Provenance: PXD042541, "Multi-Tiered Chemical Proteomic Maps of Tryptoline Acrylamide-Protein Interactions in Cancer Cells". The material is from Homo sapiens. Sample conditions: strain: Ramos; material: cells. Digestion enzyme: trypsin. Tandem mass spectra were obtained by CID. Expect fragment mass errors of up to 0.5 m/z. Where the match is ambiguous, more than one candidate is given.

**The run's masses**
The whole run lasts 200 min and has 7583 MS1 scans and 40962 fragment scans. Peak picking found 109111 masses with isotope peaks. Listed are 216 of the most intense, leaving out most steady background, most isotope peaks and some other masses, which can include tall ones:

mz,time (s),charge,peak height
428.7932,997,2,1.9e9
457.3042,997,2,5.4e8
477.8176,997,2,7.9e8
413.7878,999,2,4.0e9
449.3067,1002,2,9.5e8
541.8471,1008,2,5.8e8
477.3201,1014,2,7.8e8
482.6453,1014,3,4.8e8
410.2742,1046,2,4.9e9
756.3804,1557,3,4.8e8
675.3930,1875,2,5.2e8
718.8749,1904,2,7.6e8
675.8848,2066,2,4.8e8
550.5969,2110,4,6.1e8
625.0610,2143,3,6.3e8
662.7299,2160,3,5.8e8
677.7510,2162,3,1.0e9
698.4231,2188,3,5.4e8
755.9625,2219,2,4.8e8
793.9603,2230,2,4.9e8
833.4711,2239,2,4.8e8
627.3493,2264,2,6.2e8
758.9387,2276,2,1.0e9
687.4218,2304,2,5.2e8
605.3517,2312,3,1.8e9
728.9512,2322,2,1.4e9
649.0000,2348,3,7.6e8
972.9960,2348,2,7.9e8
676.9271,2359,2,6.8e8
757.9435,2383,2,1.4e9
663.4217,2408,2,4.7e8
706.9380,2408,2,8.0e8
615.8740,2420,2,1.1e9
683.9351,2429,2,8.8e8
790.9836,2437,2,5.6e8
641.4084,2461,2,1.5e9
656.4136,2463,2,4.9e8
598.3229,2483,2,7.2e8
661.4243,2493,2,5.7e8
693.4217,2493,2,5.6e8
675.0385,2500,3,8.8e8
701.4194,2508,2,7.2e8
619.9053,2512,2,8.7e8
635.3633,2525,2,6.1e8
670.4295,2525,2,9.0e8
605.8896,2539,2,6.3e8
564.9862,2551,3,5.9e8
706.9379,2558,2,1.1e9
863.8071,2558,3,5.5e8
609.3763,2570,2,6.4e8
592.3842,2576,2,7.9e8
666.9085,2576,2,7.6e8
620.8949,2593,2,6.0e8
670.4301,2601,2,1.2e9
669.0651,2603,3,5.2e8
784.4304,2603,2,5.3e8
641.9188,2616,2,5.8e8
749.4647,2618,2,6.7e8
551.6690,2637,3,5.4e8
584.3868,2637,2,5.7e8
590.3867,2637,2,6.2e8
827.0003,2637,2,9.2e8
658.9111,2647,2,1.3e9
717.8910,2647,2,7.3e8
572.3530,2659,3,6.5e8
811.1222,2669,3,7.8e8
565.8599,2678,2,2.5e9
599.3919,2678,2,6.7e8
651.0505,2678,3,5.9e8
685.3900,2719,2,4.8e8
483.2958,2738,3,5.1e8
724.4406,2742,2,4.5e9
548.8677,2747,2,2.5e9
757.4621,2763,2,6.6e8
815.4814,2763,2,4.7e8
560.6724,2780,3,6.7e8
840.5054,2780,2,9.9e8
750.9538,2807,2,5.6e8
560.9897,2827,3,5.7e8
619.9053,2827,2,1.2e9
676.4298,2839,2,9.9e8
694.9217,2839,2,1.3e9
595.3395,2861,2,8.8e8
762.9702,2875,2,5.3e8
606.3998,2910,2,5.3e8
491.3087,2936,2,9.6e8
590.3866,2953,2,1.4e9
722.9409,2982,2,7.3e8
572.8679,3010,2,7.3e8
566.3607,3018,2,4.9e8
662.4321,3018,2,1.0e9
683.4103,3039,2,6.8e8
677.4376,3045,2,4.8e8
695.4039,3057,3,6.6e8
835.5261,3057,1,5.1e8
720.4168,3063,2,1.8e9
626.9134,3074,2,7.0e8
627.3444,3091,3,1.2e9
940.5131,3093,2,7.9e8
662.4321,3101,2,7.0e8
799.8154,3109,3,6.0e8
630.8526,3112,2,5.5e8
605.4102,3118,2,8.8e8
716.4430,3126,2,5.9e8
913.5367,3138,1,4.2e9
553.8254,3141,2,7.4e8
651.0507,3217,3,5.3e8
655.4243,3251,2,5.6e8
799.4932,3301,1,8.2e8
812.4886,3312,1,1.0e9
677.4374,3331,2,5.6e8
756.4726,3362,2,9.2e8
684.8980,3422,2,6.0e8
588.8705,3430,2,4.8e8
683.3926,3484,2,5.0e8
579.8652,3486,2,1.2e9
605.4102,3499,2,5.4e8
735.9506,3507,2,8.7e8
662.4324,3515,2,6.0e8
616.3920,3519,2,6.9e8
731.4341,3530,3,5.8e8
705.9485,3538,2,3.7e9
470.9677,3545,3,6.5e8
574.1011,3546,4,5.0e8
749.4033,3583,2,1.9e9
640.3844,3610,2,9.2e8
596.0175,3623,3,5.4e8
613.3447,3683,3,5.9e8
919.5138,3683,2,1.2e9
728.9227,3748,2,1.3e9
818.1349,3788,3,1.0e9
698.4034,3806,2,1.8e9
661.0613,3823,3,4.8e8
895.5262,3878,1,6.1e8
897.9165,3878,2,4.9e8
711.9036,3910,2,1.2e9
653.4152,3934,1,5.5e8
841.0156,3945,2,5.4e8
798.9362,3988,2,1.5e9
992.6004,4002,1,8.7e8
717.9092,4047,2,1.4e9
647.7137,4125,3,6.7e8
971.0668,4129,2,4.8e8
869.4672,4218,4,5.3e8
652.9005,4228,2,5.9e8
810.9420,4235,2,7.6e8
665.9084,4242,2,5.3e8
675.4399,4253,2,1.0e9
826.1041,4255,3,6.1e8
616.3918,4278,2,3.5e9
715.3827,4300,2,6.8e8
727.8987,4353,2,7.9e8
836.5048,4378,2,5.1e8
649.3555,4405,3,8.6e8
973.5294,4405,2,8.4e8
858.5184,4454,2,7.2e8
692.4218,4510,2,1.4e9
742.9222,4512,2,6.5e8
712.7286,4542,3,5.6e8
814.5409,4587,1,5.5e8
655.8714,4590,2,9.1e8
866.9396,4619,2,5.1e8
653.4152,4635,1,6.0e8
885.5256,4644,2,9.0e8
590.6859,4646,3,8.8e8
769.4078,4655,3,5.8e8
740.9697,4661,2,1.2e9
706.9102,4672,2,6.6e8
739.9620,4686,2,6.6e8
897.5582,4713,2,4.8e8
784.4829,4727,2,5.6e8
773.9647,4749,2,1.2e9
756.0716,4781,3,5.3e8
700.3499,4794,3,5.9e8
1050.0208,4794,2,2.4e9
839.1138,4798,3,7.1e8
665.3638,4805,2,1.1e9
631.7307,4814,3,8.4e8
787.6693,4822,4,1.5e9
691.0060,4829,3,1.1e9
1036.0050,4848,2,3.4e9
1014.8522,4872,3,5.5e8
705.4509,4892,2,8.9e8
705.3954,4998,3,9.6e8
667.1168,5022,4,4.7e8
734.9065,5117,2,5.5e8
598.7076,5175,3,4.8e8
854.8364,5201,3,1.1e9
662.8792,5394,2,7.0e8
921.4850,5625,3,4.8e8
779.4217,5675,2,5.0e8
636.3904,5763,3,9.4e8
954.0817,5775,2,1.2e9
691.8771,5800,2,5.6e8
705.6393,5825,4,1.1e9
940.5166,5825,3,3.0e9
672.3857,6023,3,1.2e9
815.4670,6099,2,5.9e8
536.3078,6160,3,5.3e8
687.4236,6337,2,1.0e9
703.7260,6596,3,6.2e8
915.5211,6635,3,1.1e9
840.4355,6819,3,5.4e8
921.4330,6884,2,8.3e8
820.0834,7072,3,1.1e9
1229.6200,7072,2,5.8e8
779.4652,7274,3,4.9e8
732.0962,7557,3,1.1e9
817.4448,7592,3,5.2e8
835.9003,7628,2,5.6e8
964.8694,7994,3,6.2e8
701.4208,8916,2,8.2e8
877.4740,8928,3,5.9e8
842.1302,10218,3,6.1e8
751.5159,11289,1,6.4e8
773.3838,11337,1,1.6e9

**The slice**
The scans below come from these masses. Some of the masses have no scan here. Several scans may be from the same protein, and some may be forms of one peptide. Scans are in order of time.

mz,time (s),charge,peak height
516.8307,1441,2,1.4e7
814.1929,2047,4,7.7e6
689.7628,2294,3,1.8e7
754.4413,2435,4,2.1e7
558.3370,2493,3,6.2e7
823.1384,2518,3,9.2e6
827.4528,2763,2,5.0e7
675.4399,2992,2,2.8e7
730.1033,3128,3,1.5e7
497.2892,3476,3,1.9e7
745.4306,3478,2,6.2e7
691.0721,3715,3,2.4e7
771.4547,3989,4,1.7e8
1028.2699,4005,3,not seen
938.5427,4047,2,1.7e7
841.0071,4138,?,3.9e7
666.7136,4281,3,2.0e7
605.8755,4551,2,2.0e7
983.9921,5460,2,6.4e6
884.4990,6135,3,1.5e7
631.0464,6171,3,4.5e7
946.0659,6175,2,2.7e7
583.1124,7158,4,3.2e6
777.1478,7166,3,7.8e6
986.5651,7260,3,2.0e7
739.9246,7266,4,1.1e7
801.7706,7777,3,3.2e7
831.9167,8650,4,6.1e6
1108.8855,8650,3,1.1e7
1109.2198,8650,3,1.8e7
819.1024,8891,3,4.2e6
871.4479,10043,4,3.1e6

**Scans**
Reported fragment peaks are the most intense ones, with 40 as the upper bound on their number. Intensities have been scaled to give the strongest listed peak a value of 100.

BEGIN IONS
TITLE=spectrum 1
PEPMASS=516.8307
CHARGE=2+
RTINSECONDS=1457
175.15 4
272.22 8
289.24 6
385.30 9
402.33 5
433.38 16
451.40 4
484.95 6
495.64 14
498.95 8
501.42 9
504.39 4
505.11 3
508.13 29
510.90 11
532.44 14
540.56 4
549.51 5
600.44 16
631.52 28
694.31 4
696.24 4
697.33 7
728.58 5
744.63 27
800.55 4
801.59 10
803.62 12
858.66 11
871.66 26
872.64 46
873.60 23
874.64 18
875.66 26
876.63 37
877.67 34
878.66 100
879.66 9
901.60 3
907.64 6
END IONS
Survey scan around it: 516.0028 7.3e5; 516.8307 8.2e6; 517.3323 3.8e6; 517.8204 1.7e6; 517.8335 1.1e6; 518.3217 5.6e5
What it could be:
- (tmtpro)-QVVIGGR | 0.99
From: Structural maintenance of chromosomes protein 2 (SMC2, O95347)
Labelled peaks: precursor-H2O^2+ = 508.13, b3 = 631.52, b4 = 744.63, b1 = 433.38, y6 = 600.44, b2 = 532.44, b6 = 858.66, b5 = 801.59, y5 = 501.42, y4-NH3 = 385.30, y3-NH3 = 272.22, y3 = 289.24, y4 = 402.33, y1 = 175.15, a2 = 504.39

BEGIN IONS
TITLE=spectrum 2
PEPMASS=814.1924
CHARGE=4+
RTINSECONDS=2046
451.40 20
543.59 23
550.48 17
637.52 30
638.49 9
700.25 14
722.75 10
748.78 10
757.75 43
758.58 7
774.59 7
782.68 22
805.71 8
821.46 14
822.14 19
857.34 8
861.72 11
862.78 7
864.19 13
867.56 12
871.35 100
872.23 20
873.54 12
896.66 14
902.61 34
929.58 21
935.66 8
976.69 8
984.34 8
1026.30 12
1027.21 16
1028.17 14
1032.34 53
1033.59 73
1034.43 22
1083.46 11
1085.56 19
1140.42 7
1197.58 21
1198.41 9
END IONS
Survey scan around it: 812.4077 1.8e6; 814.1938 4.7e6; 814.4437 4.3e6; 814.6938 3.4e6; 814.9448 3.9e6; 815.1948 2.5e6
What it could be:
- (tmtpro)-TC(cam)SK(tmtpro)PSENEVPQQAIDSHSVK(tmtpro) | 0.99
From: Transforming acidic coiled-coil-containing protein 1 (TACC1, O75410)
Labelled peaks: b10^2+ or y13^2+ = 871.35, y11^2+ = 757.75, b19^3+ = 902.61, y3 = 637.52, b4^2+ = 543.59, b16^2+ = 1197.58, y1 = 451.40, b4 or y17^2+ = 1085.56, y2 = 550.48, b7^2+ or y10-H2O^2+ = 700.25, b9^2+ = 821.46, y5 = 861.72, b14^2+ = 1083.46, y3 isotope = 638.49, y6 = 976.69, y4 = 774.59, y5 isotope = 862.78

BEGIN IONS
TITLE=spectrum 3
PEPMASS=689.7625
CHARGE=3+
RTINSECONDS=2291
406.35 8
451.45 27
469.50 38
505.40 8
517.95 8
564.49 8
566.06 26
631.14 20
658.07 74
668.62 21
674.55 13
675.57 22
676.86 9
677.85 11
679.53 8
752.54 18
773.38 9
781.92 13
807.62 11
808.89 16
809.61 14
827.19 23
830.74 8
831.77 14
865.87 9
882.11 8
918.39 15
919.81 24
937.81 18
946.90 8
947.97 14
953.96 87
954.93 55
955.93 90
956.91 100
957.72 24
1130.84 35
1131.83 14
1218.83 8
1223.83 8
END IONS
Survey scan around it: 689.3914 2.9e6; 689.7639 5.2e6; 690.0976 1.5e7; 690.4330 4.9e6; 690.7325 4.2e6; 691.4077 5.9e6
What it could be:
- (tmtpro)-TVK(tmtpro)PPEDQLK(tmtpro) | 0.99
From: Probable helicase with zinc finger domain (HELZ, P42694)
Labelled peaks: y7 = 1130.84, y1 = 451.45, y7^2+ = 566.06, b3-H2O = 919.81, y3-NH3 = 675.57, b6^2+ = 631.14, b3 = 937.81, b8^2+ = 752.54, y9^2+ = 831.77, y8^2+ = 781.92, y3-H2O = 674.55, y4 = 807.62, y2 = 564.49, b1 = 406.35, b7-H2O^2+ = 679.53, b2 = 505.40

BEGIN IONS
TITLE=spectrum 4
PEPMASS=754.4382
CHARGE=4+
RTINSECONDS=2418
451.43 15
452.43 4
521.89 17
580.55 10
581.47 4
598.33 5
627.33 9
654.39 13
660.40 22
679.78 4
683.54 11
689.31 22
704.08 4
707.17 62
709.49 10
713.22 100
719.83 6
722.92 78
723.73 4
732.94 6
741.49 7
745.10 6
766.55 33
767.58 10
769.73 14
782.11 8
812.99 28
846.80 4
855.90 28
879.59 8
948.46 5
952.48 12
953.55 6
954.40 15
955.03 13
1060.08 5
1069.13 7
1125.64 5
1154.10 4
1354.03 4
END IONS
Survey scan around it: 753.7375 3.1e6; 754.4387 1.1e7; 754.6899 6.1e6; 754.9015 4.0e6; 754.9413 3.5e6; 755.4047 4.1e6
What it could be:
- (tmtpro)-DK(tmtpro)YK(tmtpro)DTQSVSAIGEEK(tmtpro) | 0.99
From: RNA-binding protein 28 (RBM28, Q9NW13)
Labelled peaks: b11^3+ = 713.22, b11-H2O^3+ or b11-NH3^3+ = 707.17, y4 = 766.55, b15^3+ = 855.90, b9^3+ = 660.40, b10^3+ = 689.31, y1 = 451.43, b13^3+ = 769.73, y3 = 709.49, y2 = 580.55, y4 isotope = 767.58, b8^3+ = 627.33, y5 = 879.59, b5^2+ = 782.11, y1 isotope = 452.43, y2 isotope = 581.47

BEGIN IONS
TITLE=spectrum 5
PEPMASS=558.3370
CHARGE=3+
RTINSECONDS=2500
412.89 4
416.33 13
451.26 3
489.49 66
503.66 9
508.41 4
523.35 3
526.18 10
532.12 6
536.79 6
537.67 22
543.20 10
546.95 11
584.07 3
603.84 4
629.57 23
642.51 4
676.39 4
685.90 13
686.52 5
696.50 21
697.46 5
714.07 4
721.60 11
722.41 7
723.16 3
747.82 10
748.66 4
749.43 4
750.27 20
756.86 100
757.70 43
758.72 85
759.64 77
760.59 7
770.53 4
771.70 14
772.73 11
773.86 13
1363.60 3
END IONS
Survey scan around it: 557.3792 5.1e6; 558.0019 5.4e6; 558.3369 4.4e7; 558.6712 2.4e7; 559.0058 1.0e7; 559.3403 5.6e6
What it could be:
- (tmtpro)-YLDK(tmtpro)ELAGR | 0.99
From: Golgi-associated PDZ and coiled-coil motif-containing protein (GOPC, Q9HD26)
Labelled peaks: y6^2+ = 489.49, b5^2+ = 629.57, b3 = 696.50, b8^2+ = 750.27, b6^2+ = 685.90, y4 = 416.33, y7^2+ = 546.95, b7^2+ = 721.60, b3 isotope = 697.46, y8^2+ = 603.84

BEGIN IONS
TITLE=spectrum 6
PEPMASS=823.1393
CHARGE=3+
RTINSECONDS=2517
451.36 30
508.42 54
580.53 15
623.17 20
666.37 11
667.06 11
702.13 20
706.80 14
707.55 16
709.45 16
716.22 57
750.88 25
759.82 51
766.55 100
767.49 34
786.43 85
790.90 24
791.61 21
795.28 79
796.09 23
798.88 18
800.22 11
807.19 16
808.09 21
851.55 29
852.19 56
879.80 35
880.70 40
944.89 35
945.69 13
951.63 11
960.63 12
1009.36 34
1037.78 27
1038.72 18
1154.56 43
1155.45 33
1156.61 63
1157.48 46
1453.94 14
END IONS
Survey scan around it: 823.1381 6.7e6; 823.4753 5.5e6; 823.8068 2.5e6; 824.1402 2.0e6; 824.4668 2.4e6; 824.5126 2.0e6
Against scan 4, this peptide measures about 547.33 Da lighter. The peaks in common include that scan's y1, y2, y3, y4 and y5. Shifted by that mass, divided by the ion's charge: scan 4's b5^2+ to 508.42 (b3^2+ here).
What it could be:
- (tmtpro)-YK(tmtpro)DTQSVSAIGEEK(tmtpro) | 0.99
From: RNA-binding protein 28 (RBM28, Q9NW13)
Labelled peaks: y4 = 766.55, b9^2+ = 795.28, b7^2+ = 716.22, b3^2+ = 508.42, b8^2+ = 759.82, b12^2+ = 944.89, y5 = 879.80, y4 isotope = 767.49, b13^2+ = 1009.36, y1 = 451.36, b10^2+ = 851.55, y7 = 1037.78, b5^2+ = 623.17, y7 isotope = 1038.72, y3 = 709.45, y2 = 580.53, b6^2+ = 666.37

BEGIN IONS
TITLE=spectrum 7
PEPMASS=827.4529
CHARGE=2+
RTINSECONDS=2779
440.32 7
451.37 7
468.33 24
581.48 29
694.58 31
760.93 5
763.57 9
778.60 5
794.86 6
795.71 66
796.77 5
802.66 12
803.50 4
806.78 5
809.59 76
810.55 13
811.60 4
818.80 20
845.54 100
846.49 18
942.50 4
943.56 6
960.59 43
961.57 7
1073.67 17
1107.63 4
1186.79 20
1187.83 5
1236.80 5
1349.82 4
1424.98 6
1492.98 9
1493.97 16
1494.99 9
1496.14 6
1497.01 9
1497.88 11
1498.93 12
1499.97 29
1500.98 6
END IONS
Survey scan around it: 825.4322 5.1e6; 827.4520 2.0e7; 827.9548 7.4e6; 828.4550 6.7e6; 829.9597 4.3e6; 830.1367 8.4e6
What it could be:
- (tmtpro)-YLIN(deam)GVNANNTR | 0.65
From: Structural maintenance of chromosomes protein 2 (SMC2, O95347), if the peptide is right
Labelled peaks: y8 = 845.54, b4 = 809.59, y9 = 960.59, b3 = 694.58, b2 = 581.48, b1 = 468.33, precursor-H2O^2+ = 818.80, y11 = 1186.79, y8 isotope = 846.49, y10 = 1073.67, b4 isotope = 810.55, a1 = 440.32, y9 isotope = 961.57, y9-NH3 = 943.56, a9 = 1236.80, y11 isotope = 1187.83, y9-H2O = 942.50

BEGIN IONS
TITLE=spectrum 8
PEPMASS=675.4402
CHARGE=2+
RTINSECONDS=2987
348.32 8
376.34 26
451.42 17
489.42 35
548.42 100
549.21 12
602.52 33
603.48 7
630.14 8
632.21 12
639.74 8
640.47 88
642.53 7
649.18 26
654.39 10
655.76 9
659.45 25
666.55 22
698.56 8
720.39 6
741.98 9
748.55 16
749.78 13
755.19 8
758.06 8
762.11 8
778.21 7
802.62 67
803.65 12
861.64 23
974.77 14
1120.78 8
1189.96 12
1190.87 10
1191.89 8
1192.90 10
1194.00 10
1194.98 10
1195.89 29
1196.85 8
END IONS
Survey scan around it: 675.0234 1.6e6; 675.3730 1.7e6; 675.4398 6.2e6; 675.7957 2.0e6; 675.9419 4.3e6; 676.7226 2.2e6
What it could be:
- (tmtpro)-AILAEPK(tmtpro) | 0.98
From: RNA-binding protein 45 (RBM45, Q8IUH3)
Labelled peaks: y2 = 548.42, b5 = 802.62, b2 = 489.42, b3 = 602.52, b1 = 376.34, y3-H2O = 659.45, y5 = 861.64, precursor-H2O^2+ = 666.55, y1 = 451.42, y4 = 748.55, y6 = 974.77, b5 isotope = 803.65, a1 = 348.32, b3 isotope = 603.48

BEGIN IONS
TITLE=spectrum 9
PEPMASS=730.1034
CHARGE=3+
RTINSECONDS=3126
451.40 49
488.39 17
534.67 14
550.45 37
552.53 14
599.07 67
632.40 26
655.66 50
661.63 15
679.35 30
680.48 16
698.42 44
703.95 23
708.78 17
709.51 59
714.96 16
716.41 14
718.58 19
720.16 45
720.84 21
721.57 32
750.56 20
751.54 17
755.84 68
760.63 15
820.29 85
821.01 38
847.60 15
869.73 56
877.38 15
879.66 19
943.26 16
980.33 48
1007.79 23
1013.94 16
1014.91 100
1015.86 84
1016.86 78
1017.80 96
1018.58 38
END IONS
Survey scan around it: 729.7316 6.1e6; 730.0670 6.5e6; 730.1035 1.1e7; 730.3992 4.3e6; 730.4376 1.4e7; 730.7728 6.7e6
What it could be:
- (tmtpro)-MK(tmtpro)EAQLEAEVK(tmtpro) | 0.99
From: Golgi-associated PDZ and coiled-coil motif-containing protein (GOPC, Q9HD26)
Labelled peaks: b9^2+ = 820.29, b8^2+ = 755.84, b5^2+ = 599.07, b10^2+ = 869.73, b6^2+ = 655.66, y1 = 451.40, b7^2+ = 720.16, y2 = 550.45, y3 = 679.35, y4 = 750.56, y5 = 879.66, y3 isotope = 680.48, y10^2+ = 877.38

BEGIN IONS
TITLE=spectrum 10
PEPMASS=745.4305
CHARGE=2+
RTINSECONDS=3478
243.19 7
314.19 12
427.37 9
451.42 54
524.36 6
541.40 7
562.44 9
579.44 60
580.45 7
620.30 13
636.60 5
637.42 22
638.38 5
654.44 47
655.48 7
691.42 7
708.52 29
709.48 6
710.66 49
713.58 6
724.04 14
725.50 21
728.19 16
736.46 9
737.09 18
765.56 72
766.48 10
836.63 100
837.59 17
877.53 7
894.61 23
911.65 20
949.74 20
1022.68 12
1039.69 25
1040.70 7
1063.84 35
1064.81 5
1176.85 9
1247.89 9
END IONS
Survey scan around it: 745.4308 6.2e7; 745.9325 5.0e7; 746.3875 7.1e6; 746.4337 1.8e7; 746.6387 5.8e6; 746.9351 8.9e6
What it could be:
- NQALNIAWQK(tmtpro) | 0.99
From: Structural maintenance of chromosomes protein 2 (SMC2, O95347)
Labelled peaks: y4 = 836.63, y3 = 765.56, y2 = 579.44, y1 = 451.42, b6 = 654.44, y6 = 1063.84, b7-NH3 = 708.52, b9 = 1039.69, b8-NH3 = 894.61, b6-NH3 = 637.42, b7 = 725.50, b8 = 911.65, y5 = 949.74, y4 isotope = 837.59, b9-NH3 = 1022.68, b3 = 314.19, y3 isotope = 766.48, b4 = 427.37, precursor-H2O^2+ = 736.46, y2-NH3 = 562.44, y7 = 1176.85, y8 = 1247.89, b6 isotope = 655.48, b5 = 541.40, y2 isotope = 580.45, b9 isotope = 1040.70, b2 = 243.19, b7-NH3 isotope = 709.48, b5-NH3 = 524.36, b6-H2O = 636.60, y6 isotope = 1064.81, b6-NH3 isotope = 638.38

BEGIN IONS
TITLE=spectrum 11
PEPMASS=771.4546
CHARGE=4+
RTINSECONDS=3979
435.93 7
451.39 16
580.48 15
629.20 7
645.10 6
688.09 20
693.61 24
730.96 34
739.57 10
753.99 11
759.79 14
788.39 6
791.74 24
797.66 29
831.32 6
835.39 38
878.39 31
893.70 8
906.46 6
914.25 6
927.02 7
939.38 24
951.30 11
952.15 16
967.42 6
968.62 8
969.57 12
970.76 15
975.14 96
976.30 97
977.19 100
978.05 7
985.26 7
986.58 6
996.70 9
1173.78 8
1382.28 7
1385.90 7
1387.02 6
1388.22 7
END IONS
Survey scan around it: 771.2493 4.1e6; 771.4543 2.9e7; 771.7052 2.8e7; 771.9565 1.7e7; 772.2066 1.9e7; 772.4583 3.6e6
What it could be:
- (tmtpro)-K(tmtpro)LNYEENK(tmtpro)EESLLEK(tmtpro) | 0.99
From: Structural maintenance of chromosomes protein 2 (SMC2, O95347)
Labelled peaks: b13^3+ = 835.39, b10^3+ = 730.96, b14^3+ = 878.39, b12^3+ = 797.66, y3 or b6^2+ = 693.61, b9^3+ = 688.09, y1 = 451.39, y2 = 580.48, y11-H2O^2+ = 969.57, y5 = 893.70, y14^2+ = 1173.78, b6 = 1385.90, b5^2+ = 629.20, b6 isotope = 1387.02, y10^2+ = 914.25

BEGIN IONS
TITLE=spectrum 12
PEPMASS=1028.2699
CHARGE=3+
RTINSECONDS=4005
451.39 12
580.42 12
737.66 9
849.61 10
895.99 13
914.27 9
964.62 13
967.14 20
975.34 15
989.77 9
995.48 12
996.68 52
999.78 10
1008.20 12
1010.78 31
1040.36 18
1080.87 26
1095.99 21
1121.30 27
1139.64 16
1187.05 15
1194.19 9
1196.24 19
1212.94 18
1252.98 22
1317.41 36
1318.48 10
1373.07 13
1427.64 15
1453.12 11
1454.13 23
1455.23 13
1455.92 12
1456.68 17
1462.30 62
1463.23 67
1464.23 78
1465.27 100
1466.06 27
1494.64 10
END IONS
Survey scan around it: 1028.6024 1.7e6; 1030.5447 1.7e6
The same neutral mass as scan 11, in a different charge state and at about the same time. Shared peaks include scan 11's y1, y2 and y10^2+.
What it could be:
- (tmtpro)-K(tmtpro)LNYEENK(tmtpro)EESLLEK(tmtpro) | 0.90
From: Structural maintenance of chromosomes protein 2 (SMC2, O95347)
Labelled peaks: b10^2+ = 1095.99, b3 = 964.62, y2 = 580.42, y1 = 451.39, y9^2+ = 849.61, b1 = 737.66, y10^2+ = 914.27

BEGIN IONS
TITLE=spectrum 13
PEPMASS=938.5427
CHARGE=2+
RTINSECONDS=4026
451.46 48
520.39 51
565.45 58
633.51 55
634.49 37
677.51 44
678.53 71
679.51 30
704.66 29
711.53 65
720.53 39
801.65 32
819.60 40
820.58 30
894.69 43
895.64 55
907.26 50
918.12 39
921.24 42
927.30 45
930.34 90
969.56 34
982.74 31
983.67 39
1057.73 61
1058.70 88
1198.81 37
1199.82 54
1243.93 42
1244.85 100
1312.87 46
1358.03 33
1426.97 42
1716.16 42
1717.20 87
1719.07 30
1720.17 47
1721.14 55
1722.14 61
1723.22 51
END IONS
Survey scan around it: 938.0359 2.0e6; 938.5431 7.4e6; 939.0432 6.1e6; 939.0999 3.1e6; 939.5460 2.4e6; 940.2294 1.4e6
What it could be:
- (tmtpro)-SQISVYSELNK(tmtpro) | 0.99
From: Nucleolar protein 11 (NOL11, Q9H8H0)
Labelled peaks: y3 = 678.53, y6 = 1057.73, y2 = 565.45, b3 = 633.51, b2 = 520.39, y1 = 451.46, y5 = 894.69, y8 = 1243.93, b5 = 819.60, b4 = 720.53, b8 = 1198.81, b6 = 982.74, y3 isotope = 679.51

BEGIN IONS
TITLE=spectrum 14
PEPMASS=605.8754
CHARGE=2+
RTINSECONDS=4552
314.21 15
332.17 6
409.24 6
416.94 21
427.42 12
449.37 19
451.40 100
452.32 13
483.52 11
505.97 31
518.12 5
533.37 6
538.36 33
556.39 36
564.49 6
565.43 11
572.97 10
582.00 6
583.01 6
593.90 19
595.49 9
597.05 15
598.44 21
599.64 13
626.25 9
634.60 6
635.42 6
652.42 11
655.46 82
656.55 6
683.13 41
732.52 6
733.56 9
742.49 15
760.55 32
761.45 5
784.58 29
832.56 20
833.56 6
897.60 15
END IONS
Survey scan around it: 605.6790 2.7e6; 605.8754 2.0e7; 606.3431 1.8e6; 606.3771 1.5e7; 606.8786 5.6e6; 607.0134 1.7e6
What it could be:
- SIILEGFK(tmtpro) | 0.99
From: Structural maintenance of chromosomes protein 2 (SMC2, O95347)
Labelled peaks: y1 = 451.40, y3 = 655.46, b5 = 556.39, b5-H2O = 538.36, b7 = 760.55, y6^2+ = 505.97, y4 = 784.58, y2 = 598.44, y5^2+ = 449.37, b3 = 314.21, b7-H2O = 742.49, precursor-H2O^2+ = 597.05, y5 = 897.60, y1 isotope = 452.32, b4 = 427.42, b6-H2O = 595.49, y3 isotope = 656.55, a7 = 732.52, b4-H2O = 409.24, b7 isotope = 761.45

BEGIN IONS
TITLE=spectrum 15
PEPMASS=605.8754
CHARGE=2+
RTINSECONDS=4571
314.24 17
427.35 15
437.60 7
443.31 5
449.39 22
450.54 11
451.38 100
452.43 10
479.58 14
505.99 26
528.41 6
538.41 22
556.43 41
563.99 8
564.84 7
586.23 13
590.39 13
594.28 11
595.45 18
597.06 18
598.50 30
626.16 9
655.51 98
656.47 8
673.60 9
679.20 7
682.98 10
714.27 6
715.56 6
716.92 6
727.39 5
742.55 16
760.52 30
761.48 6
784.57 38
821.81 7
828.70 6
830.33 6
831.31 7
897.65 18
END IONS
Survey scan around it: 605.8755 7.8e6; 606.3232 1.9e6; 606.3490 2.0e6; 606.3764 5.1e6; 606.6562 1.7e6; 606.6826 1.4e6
Same precursor as scan 14 and at about the same time. The peaks in common include scan 14's b7, y1, y2, y3, y4, y5, y5^2+ and y6^2+.
What it could be:
- SIILEGFK(tmtpro) | 0.99
From: Structural maintenance of chromosomes protein 2 (SMC2, O95347)
Labelled peaks: y1 = 451.38, y3 = 655.51, b5 = 556.43, y4 = 784.57, y2 = 598.50, b7 = 760.52, y6^2+ = 505.99, b5-H2O = 538.41, y5^2+ = 449.39, precursor-H2O^2+ = 597.06, b6-H2O = 595.45, y5 = 897.65, b3 = 314.24, b7-H2O = 742.55, b4 = 427.35, y1 isotope = 452.43, y3 isotope = 656.47, a5 = 528.41, b7 isotope = 761.48

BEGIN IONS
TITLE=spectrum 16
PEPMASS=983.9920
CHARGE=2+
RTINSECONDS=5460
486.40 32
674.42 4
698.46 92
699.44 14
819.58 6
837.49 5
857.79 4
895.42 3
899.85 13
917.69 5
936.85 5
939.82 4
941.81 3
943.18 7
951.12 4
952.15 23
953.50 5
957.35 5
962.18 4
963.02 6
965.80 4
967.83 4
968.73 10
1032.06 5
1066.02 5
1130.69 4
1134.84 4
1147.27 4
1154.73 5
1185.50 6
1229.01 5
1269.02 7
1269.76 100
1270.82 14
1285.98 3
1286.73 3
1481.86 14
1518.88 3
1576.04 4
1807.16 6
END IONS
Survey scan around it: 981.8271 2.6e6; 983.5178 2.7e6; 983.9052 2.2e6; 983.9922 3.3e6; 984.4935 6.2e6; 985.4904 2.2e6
What it could be:
- (tmtpro)-SGPQYMWDPDTLPR | 0.99
From: Gasdermin-A (GSDMA, Q96QA5)
Labelled peaks: b8 = 1269.76, y6 = 698.46, y4 = 486.40, b8 isotope = 1270.82, y6 isotope = 699.44, b10 = 1481.86, b6 = 968.73, b5-H2O = 819.58, b7 = 1154.73, b5 = 837.49, b4 = 674.42, y9 = 1130.69, y12 = 1518.88

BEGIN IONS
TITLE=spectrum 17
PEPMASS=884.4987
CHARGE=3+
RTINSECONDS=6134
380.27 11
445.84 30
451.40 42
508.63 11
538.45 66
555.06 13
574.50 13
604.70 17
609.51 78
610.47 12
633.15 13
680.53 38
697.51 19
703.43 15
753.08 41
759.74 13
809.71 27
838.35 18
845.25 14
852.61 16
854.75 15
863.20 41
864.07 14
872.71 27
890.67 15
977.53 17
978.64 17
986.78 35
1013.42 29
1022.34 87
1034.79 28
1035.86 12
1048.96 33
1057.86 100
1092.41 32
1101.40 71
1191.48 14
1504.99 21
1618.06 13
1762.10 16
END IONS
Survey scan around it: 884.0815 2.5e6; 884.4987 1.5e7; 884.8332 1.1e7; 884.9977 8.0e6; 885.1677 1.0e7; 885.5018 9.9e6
What it could be:
- NGVALTALDQDHVAVLGSPLAASK(tmtpro) | 0.99
From: Nucleolar protein 11 (NOL11, Q9H8H0)
Labelled peaks: b22^2+ = 1057.86, b21^2+ = 1022.34, y3 = 609.51, b23^2+ = 1101.40, y2 = 538.45, y1 = 451.40, b15^2+ = 753.08, y4 = 680.53, b20^2+ = 986.78, y18^2+ = 1048.96, b23-H2O^2+ = 1092.41, y6^2+ = 445.84, y17^2+ or b21-H2O^2+ = 1013.42, y8 = 1034.79, b18-H2O^2+ or y6-H2O = 872.71, b16^2+ = 809.71, b15 = 1504.99, b17^2+ = 838.35, b20-H2O^2+ or y7 = 977.53, b18 = 1762.10, b14^2+ = 703.43, y6 = 890.67, y21^2+ = 1191.48, b16 = 1618.06, y9^2+ = 574.50, y8 isotope = 1035.86, y3 isotope = 610.47

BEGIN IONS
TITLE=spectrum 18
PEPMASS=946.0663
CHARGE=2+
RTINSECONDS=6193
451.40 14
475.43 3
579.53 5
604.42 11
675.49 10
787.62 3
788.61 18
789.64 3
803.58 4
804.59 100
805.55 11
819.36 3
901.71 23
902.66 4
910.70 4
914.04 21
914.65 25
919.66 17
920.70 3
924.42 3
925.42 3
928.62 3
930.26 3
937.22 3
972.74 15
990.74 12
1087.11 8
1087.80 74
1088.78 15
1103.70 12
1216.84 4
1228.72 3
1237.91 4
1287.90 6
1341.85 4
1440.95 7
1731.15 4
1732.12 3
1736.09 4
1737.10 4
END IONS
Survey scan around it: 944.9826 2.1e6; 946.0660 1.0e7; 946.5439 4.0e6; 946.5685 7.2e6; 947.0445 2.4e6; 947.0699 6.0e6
What it could be:
- (tmtpro)-GLEALLADPQQK(tmtpro) | 0.99
From: Nucleolar protein 11 (NOL11, Q9H8H0)
Labelled peaks: y4 = 804.59, b8 = 1087.80, b6 = 901.71, b5 = 788.61, y5 = 919.66, b8 isotope = 1088.78, b7 = 972.74, y1 = 451.40, y7 = 1103.70, y6 = 990.74, b3 = 604.42, y4 isotope = 805.55, b4 = 675.49, b11 = 1440.95, y9 = 1287.90, y2 = 579.53, y8 = 1216.84, b5 isotope = 789.64, b2 = 475.43, y5 isotope = 920.70, precursor-H2O^2+ = 937.22, y4-NH3 = 787.62

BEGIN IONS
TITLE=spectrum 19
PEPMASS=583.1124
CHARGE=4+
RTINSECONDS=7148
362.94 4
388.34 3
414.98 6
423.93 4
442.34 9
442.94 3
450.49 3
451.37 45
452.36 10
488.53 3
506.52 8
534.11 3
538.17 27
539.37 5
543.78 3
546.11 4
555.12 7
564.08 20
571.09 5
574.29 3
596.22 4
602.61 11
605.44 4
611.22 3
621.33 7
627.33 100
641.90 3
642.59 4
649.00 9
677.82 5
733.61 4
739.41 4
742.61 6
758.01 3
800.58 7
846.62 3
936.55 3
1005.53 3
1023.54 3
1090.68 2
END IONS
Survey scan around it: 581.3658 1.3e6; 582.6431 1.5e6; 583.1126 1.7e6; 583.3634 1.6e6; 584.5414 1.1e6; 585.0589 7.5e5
What it could be:
- (tmtpro)-ILTTIEDLDQK(tmtpro)K(tmtpro) | 0.99
From: Structural maintenance of chromosomes protein 2 (SMC2, O95347)
Labelled peaks: y1 = 451.37, y4^2+ = 564.08, b8^2+ = 602.61, y1 isotope = 452.36, y2^2+ = 442.34, y3^2+ = 506.52, y7^2+ = 742.61, y6^2+ = 677.82, b6^2+ = 488.53, b5 = 846.62, b7 = 1090.68

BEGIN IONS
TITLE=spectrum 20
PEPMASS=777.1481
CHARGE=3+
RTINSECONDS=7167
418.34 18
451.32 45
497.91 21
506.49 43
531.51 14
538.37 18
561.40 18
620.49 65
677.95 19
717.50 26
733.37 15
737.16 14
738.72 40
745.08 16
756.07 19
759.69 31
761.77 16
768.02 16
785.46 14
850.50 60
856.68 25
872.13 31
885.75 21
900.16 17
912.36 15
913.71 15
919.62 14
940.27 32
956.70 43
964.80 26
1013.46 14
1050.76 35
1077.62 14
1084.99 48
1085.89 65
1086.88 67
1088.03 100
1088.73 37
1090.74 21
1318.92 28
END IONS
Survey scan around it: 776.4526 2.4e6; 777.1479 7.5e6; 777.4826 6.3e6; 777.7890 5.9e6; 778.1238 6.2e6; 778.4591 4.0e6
The same neutral mass as scan 19, at another charge and at about the same time. The peaks in common include scan 19's b7, y1, y3^2+ and y6^2+.
What it could be:
- (tmtpro)-ILTTIEDLDQK(tmtpro)K(tmtpro) | 0.99
From: Structural maintenance of chromosomes protein 2 (SMC2, O95347)
Labelled peaks: y5^2+ = 620.49, y1 = 451.32, y11^2+ = 956.70, y3^2+ = 506.49, b11^2+ = 940.27, b9 = 1318.92, b7 = 1090.74, y6^2+ = 677.95, b1 = 418.34, y10^2+ = 900.16, b4 or y7-H2O^2+ = 733.37, b2 = 531.51

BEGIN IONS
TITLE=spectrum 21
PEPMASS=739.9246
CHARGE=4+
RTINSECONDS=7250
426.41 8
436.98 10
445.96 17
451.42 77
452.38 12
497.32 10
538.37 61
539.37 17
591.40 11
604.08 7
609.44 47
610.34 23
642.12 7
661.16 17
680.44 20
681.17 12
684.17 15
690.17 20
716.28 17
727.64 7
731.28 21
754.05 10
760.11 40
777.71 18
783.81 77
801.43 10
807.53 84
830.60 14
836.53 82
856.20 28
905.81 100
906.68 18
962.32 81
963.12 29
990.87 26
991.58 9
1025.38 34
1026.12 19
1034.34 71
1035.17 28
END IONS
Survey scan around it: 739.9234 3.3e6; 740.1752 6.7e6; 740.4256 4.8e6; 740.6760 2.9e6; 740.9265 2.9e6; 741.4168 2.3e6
Compared with scan 17, this peptide measures about 305.20 Da heavier. Recurring here: that scan's y1, y2, y3, y4 and y6^2+. Moved by the same mass, divided by the ion's charge: scan 17's b14^2+ to 856.20, b15^2+ to 905.81, b16^2+ to 962.32, b17^2+ to 990.87.
What it could be:
- (tmtpro)-N(deam)GVALTALDQDHVAVLGSPLAASK(tmtpro) | 0.80
From: Nucleolar protein 11 (NOL11, Q9H8H0), if the peptide is right
Labelled peaks: b15^2+ = 905.81, b16^2+ = 962.32, y1 = 451.42, b18^2+ = 1034.34, y2 = 538.37, y3 = 609.44, b14^2+ = 856.20, b17^2+ = 990.87, y3 isotope = 610.34, y4 = 680.44, y13^2+ = 777.71, y2 isotope = 539.37, y6^2+ = 445.96, y1 isotope = 452.38, y3-H2O = 591.40

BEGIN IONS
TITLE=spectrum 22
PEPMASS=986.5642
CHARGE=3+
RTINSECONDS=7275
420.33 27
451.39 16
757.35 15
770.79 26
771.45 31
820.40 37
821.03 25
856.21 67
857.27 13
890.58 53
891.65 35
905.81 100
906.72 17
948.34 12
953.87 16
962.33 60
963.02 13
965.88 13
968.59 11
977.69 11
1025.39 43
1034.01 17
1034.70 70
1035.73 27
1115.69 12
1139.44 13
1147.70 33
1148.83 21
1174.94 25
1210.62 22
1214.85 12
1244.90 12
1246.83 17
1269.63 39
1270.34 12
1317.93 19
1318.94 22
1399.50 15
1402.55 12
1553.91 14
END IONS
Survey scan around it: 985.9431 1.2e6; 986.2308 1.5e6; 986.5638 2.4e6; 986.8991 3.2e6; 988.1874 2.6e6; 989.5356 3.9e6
What it could be:
- (tmtpro)-N(deam)GVALTALDQDHVAVLGSPLAASK(tmtpro) picked at isotope +1 | 0.80
From: Nucleolar protein 11 (NOL11, Q9H8H0), if the peptide is right
Labelled peaks: b15^2+ = 905.81, y8 = 1034.70, b14^2+ = 856.21, b16^2+ = 962.33, y6 = 890.58, b18-H2O^2+ = 1025.39, y23^2+ = 1269.63, b13^2+ = 820.40, y6 isotope = 891.65, y9 = 1147.70, b1 = 420.33, y8 isotope = 1035.73, b12^2+ or y20^3+ = 770.79, b21^2+ = 1174.94, b22^2+ = 1210.62, y9 isotope = 1148.83, y11 = 1317.93, b18^2+ = 1034.01, y10 = 1246.83, y1 = 451.39, y13 = 1553.91, b20^2+ = 1139.44, b23-H2O^2+ = 1244.90, y7 = 977.69

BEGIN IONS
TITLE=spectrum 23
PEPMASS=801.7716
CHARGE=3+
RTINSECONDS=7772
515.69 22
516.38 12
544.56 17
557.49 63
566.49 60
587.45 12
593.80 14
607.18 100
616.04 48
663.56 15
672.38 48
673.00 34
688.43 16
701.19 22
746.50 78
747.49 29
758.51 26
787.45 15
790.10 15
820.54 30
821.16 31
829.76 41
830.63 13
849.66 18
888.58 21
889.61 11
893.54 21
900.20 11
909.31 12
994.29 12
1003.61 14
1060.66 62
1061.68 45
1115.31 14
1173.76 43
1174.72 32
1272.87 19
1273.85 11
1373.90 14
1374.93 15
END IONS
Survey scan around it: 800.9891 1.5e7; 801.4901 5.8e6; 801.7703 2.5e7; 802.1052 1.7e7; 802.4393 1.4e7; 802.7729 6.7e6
What it could be:
- (tmtpro)-QTPDFHTVIGDTVTGLLER | 0.99
From: Nucleolar protein 11 (NOL11, Q9H8H0)
Labelled peaks: b4 = 746.50, y10 = 1060.66, b7^2+ = 566.49, b8^2+ = 616.04, b9^2+ = 672.38, y10 isotope = 1061.68, y11 = 1173.76, y15^2+ = 829.76, y11 isotope = 1174.72, b4 isotope = 747.49, b11^2+ = 758.51, b10^2+ = 701.19, b5 = 893.54, y8 = 888.58, y12 = 1272.87, b13-H2O^2+ = 849.66, y6 = 688.43, y7 = 787.45, y13 isotope = 1374.93, b9-H2O^2+ = 663.56, b18^2+ = 1115.31, y13 = 1373.90, y9 = 1003.61, b16^2+ = 994.29, b14^2+ = 909.31, y5 = 587.45, b14-H2O^2+ = 900.20, y8 isotope = 889.61, y12 isotope = 1273.85

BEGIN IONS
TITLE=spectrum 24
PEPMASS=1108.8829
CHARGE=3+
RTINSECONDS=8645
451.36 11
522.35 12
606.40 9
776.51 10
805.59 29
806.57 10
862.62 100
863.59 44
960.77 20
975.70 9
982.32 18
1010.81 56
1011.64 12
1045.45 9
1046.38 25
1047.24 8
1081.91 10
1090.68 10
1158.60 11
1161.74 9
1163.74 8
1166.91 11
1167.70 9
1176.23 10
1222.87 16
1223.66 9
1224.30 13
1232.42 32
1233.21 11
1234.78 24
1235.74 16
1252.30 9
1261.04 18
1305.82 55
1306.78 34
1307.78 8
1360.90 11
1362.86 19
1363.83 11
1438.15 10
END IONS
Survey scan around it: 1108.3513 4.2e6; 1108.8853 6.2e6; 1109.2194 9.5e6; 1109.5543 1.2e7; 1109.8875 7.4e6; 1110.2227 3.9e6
What it could be:
- (tmtpro)-MGIGLGSENAAGPC(cam)NWDEADIGPWAK(tmtpro) | 0.99
From: Melanoma-associated antigen D2 (MAGED2, Q9UNF1)
Labelled peaks: y5 = 862.62, y15^2+ = 1010.81, b11 = 1305.82, y5 isotope = 863.59, b11 isotope = 1306.78, b21^2+ = 1232.42, y4 = 805.59, y16^2+ = 1046.38, b10 = 1234.78, b16^2+ = 960.77, b12 = 1362.86, y14^2+ = 982.32, b22^2+ = 1261.04, b10 isotope = 1235.74, y2 = 522.35, y1 = 451.36, b12 isotope = 1363.83, y4 isotope = 806.57, b5 = 776.51, y17^2+ = 1081.91, b25^2+ = 1438.15, y7 = 1090.68, b3 = 606.40, y8 = 1161.74, y6 = 975.70, b9 = 1163.74

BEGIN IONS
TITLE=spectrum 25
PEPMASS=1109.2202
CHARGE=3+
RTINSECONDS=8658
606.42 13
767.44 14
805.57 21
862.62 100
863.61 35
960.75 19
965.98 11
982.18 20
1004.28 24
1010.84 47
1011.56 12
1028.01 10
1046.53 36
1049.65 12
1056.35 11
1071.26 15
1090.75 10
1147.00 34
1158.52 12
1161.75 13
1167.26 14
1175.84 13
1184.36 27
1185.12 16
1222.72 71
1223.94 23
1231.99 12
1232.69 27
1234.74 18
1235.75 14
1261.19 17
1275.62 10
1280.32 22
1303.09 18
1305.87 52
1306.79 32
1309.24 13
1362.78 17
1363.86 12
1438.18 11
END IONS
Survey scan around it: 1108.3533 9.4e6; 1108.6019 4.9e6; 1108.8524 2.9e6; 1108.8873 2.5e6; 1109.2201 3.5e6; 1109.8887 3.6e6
What it could be:
- (tmtpro)-MGIGLGSENAAGPC(cam)NWDEADIGPWAK(tmtpro) picked at isotope +1 | 0.35
- (tmtpro)-MGIGLGSENAAGPC(cam)N(deam)WDEADIGPWAK(tmtpro) | 0.35
- (tmtpro)-MGIGLGSEN(deam)AAGPC(cam)NWDEADIGPWAK(tmtpro) | 0.10
From: Melanoma-associated antigen D2 (MAGED2, Q9UNF1)
Labelled peaks (first sequence): y5 = 862.62, b11 = 1305.87, y15^2+ = 1010.84, y5 isotope = 863.61, b11 isotope = 1306.79, y4 = 805.57, y14^2+ = 982.18, b16^2+ = 960.75, b10 = 1234.74, b12 = 1362.78, b10 isotope = 1235.75, y8 = 1161.75, b23^2+ = 1309.24, b20^2+ = 1175.84, b3 = 606.42, b12 isotope = 1363.86, b8 = 1049.65, y7 = 1090.75

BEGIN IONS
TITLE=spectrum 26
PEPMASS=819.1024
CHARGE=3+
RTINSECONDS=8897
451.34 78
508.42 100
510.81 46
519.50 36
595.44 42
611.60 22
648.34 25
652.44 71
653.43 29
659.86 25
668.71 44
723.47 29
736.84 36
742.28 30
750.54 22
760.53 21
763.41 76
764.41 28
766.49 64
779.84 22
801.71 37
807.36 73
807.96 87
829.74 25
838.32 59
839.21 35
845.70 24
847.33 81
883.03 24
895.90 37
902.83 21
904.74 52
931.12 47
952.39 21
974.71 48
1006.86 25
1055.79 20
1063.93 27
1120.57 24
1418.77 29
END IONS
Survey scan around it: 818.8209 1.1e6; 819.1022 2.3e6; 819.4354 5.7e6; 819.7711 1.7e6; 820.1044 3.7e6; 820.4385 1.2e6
What it could be:
- TEVNGFDPLFNAITGLNGSGK(tmtpro) | 0.99
From: Structural maintenance of chromosomes protein 2 (SMC2, O95347)
Labelled peaks: y2 = 508.42, y14^2+ = 847.33, y1 = 451.34, b7 = 763.41, y4 = 652.44, y5 = 766.49, y15^2+ = 904.74, b19^2+ = 974.71, b18^2+ = 931.12, y11^2+ = 668.71, y3 = 595.44, y8^2+ = 519.50, y12^2+ = 742.28, b13 = 1418.77, b7 isotope = 764.41, y18^2+ = 1063.93, y17^2+ = 1006.86, b6 = 648.34, b10 = 1120.57, b16^2+ = 845.70, b15-H2O^2+ = 779.84, y10^2+ = 611.60, b17^2+ = 902.83, b14^2+ = 760.53

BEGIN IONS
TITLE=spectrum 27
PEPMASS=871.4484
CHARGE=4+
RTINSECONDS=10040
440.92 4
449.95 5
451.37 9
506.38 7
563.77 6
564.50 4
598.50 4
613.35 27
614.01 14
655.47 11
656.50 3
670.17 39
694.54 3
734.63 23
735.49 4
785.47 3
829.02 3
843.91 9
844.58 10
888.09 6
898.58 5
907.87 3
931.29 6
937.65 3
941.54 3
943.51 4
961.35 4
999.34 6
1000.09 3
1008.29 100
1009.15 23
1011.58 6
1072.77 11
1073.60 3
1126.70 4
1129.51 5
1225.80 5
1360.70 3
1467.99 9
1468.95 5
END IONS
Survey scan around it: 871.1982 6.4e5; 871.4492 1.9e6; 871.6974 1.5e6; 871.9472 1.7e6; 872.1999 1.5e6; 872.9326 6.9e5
What it could be:
- (tmtpro)-TDYTLLDVLEPGSSPSDPTDTGNFGFK(tmtpro) picked at isotope +1 | 0.98
From: Gasdermin-A (GSDMA, Q96QA5)
Labelled peaks: y17^2+ = 1008.29, b9^2+ = 670.17, b8^2+ = 613.35, b10^2+ = 734.63, y18^2+ = 1072.77, y3 = 655.47, y1 = 451.37, y13^2+ = 843.91, b10 = 1467.99, b6 = 1011.58, y15^2+ = 931.29, b10 isotope = 1468.95, b8 = 1225.80, b7 = 1126.70, y2 = 598.50, b4 = 785.47, y10^2+ = 694.54

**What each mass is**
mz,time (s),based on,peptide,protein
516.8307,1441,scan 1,(tmtpro)-QVVIGGR,SMC2
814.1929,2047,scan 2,(tmtpro)-TC(cam)SK(tmtpro)PSENEVPQQAIDSHSVK(tmtpro),TACC1
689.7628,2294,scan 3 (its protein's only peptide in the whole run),(tmtpro)-TVK(tmtpro)PPEDQLK(tmtpro),HELZ (rests on one peptide)
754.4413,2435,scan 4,(tmtpro)-DK(tmtpro)YK(tmtpro)DTQSVSAIGEEK(tmtpro),RBM28
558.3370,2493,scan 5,(tmtpro)-YLDK(tmtpro)ELAGR,GOPC
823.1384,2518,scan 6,(tmtpro)-YK(tmtpro)DTQSVSAIGEEK(tmtpro),RBM28
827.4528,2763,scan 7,(tmtpro)-YLIN(deam)GVNANNTR (uncertain),"SMC2, if the peptide is right"
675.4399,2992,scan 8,(tmtpro)-AILAEPK(tmtpro),RBM45
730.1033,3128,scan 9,(tmtpro)-MK(tmtpro)EAQLEAEVK(tmtpro),GOPC
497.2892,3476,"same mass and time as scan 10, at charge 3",NQALNIAWQK(tmtpro),SMC2
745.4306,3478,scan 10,NQALNIAWQK(tmtpro),SMC2
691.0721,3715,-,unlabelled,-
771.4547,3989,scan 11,(tmtpro)-K(tmtpro)LNYEENK(tmtpro)EESLLEK(tmtpro),SMC2
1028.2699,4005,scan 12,(tmtpro)-K(tmtpro)LNYEENK(tmtpro)EESLLEK(tmtpro),SMC2
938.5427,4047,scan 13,(tmtpro)-SQISVYSELNK(tmtpro),NOL11
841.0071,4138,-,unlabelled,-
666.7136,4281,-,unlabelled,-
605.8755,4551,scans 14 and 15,SIILEGFK(tmtpro),SMC2
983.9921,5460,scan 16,(tmtpro)-SGPQYMWDPDTLPR,GSDMA
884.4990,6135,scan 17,NGVALTALDQDHVAVLGSPLAASK(tmtpro),NOL11
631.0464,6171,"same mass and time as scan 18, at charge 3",(tmtpro)-GLEALLADPQQK(tmtpro),NOL11
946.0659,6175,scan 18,(tmtpro)-GLEALLADPQQK(tmtpro),NOL11
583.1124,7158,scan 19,(tmtpro)-ILTTIEDLDQK(tmtpro)K(tmtpro),SMC2
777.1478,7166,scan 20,(tmtpro)-ILTTIEDLDQK(tmtpro)K(tmtpro),SMC2
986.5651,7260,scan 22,(tmtpro)-N(deam)GVALTALDQDHVAVLGSPLAASK(tmtpro) picked at isotope +1 (uncertain),"NOL11, if the peptide is right"
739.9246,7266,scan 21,(tmtpro)-N(deam)GVALTALDQDHVAVLGSPLAASK(tmtpro) (uncertain),"NOL11, if the peptide is right"
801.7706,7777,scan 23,(tmtpro)-QTPDFHTVIGDTVTGLLER,NOL11
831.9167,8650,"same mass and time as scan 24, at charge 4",(tmtpro)-MGIGLGSENAAGPC(cam)NWDEADIGPWAK(tmtpro),MAGED2
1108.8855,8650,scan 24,(tmtpro)-MGIGLGSENAAGPC(cam)NWDEADIGPWAK(tmtpro),MAGED2
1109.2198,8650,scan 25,(tmtpro)-MGIGLGSENAAGPC(cam)NWDEADIGPWAK(tmtpro) picked at isotope +1 (modification uncertain),MAGED2
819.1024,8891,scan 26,TEVNGFDPLFNAITGLNGSGK(tmtpro),SMC2
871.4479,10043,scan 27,(tmtpro)-TDYTLLDVLEPGSSPSDPTDTGNFGFK(tmtpro) picked at isotope +1,GSDMA

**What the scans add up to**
- Scans 1, 10, 11, 12, 14, 15, 19, 20 and 26: 6 peptides of Structural maintenance of chromosomes protein 2 (SMC2, O95347). These scans cover residues 5-12, 18-38, 106-112, 467-481 and 1015-1036 of its 1197 residues. Scan 7 may belong here too.
- Scans 4 and 6: 2 peptides of RNA-binding protein 28 (RBM28, Q9NW13). These scans cover residues 193-208 of its 759 residues.
- Scans 5 and 9: 2 peptides of Golgi-associated PDZ and coiled-coil motif-containing protein (GOPC, Q9HD26). These scans cover residues 170-180 and 209-217 of its 462 residues.
- Scans 13, 17, 18 and 23: 4 peptides of Nucleolar protein 11 (NOL11, Q9H8H0). These scans cover residues 131-142, 261-284, 425-443 and 680-690 of its 719 residues. Scans 21 and 22 may belong here too.
- Scans 16 and 27: 2 peptides of Gasdermin-A (GSDMA, Q96QA5). These scans cover residues 56-82 and 414-427 of its 445 residues.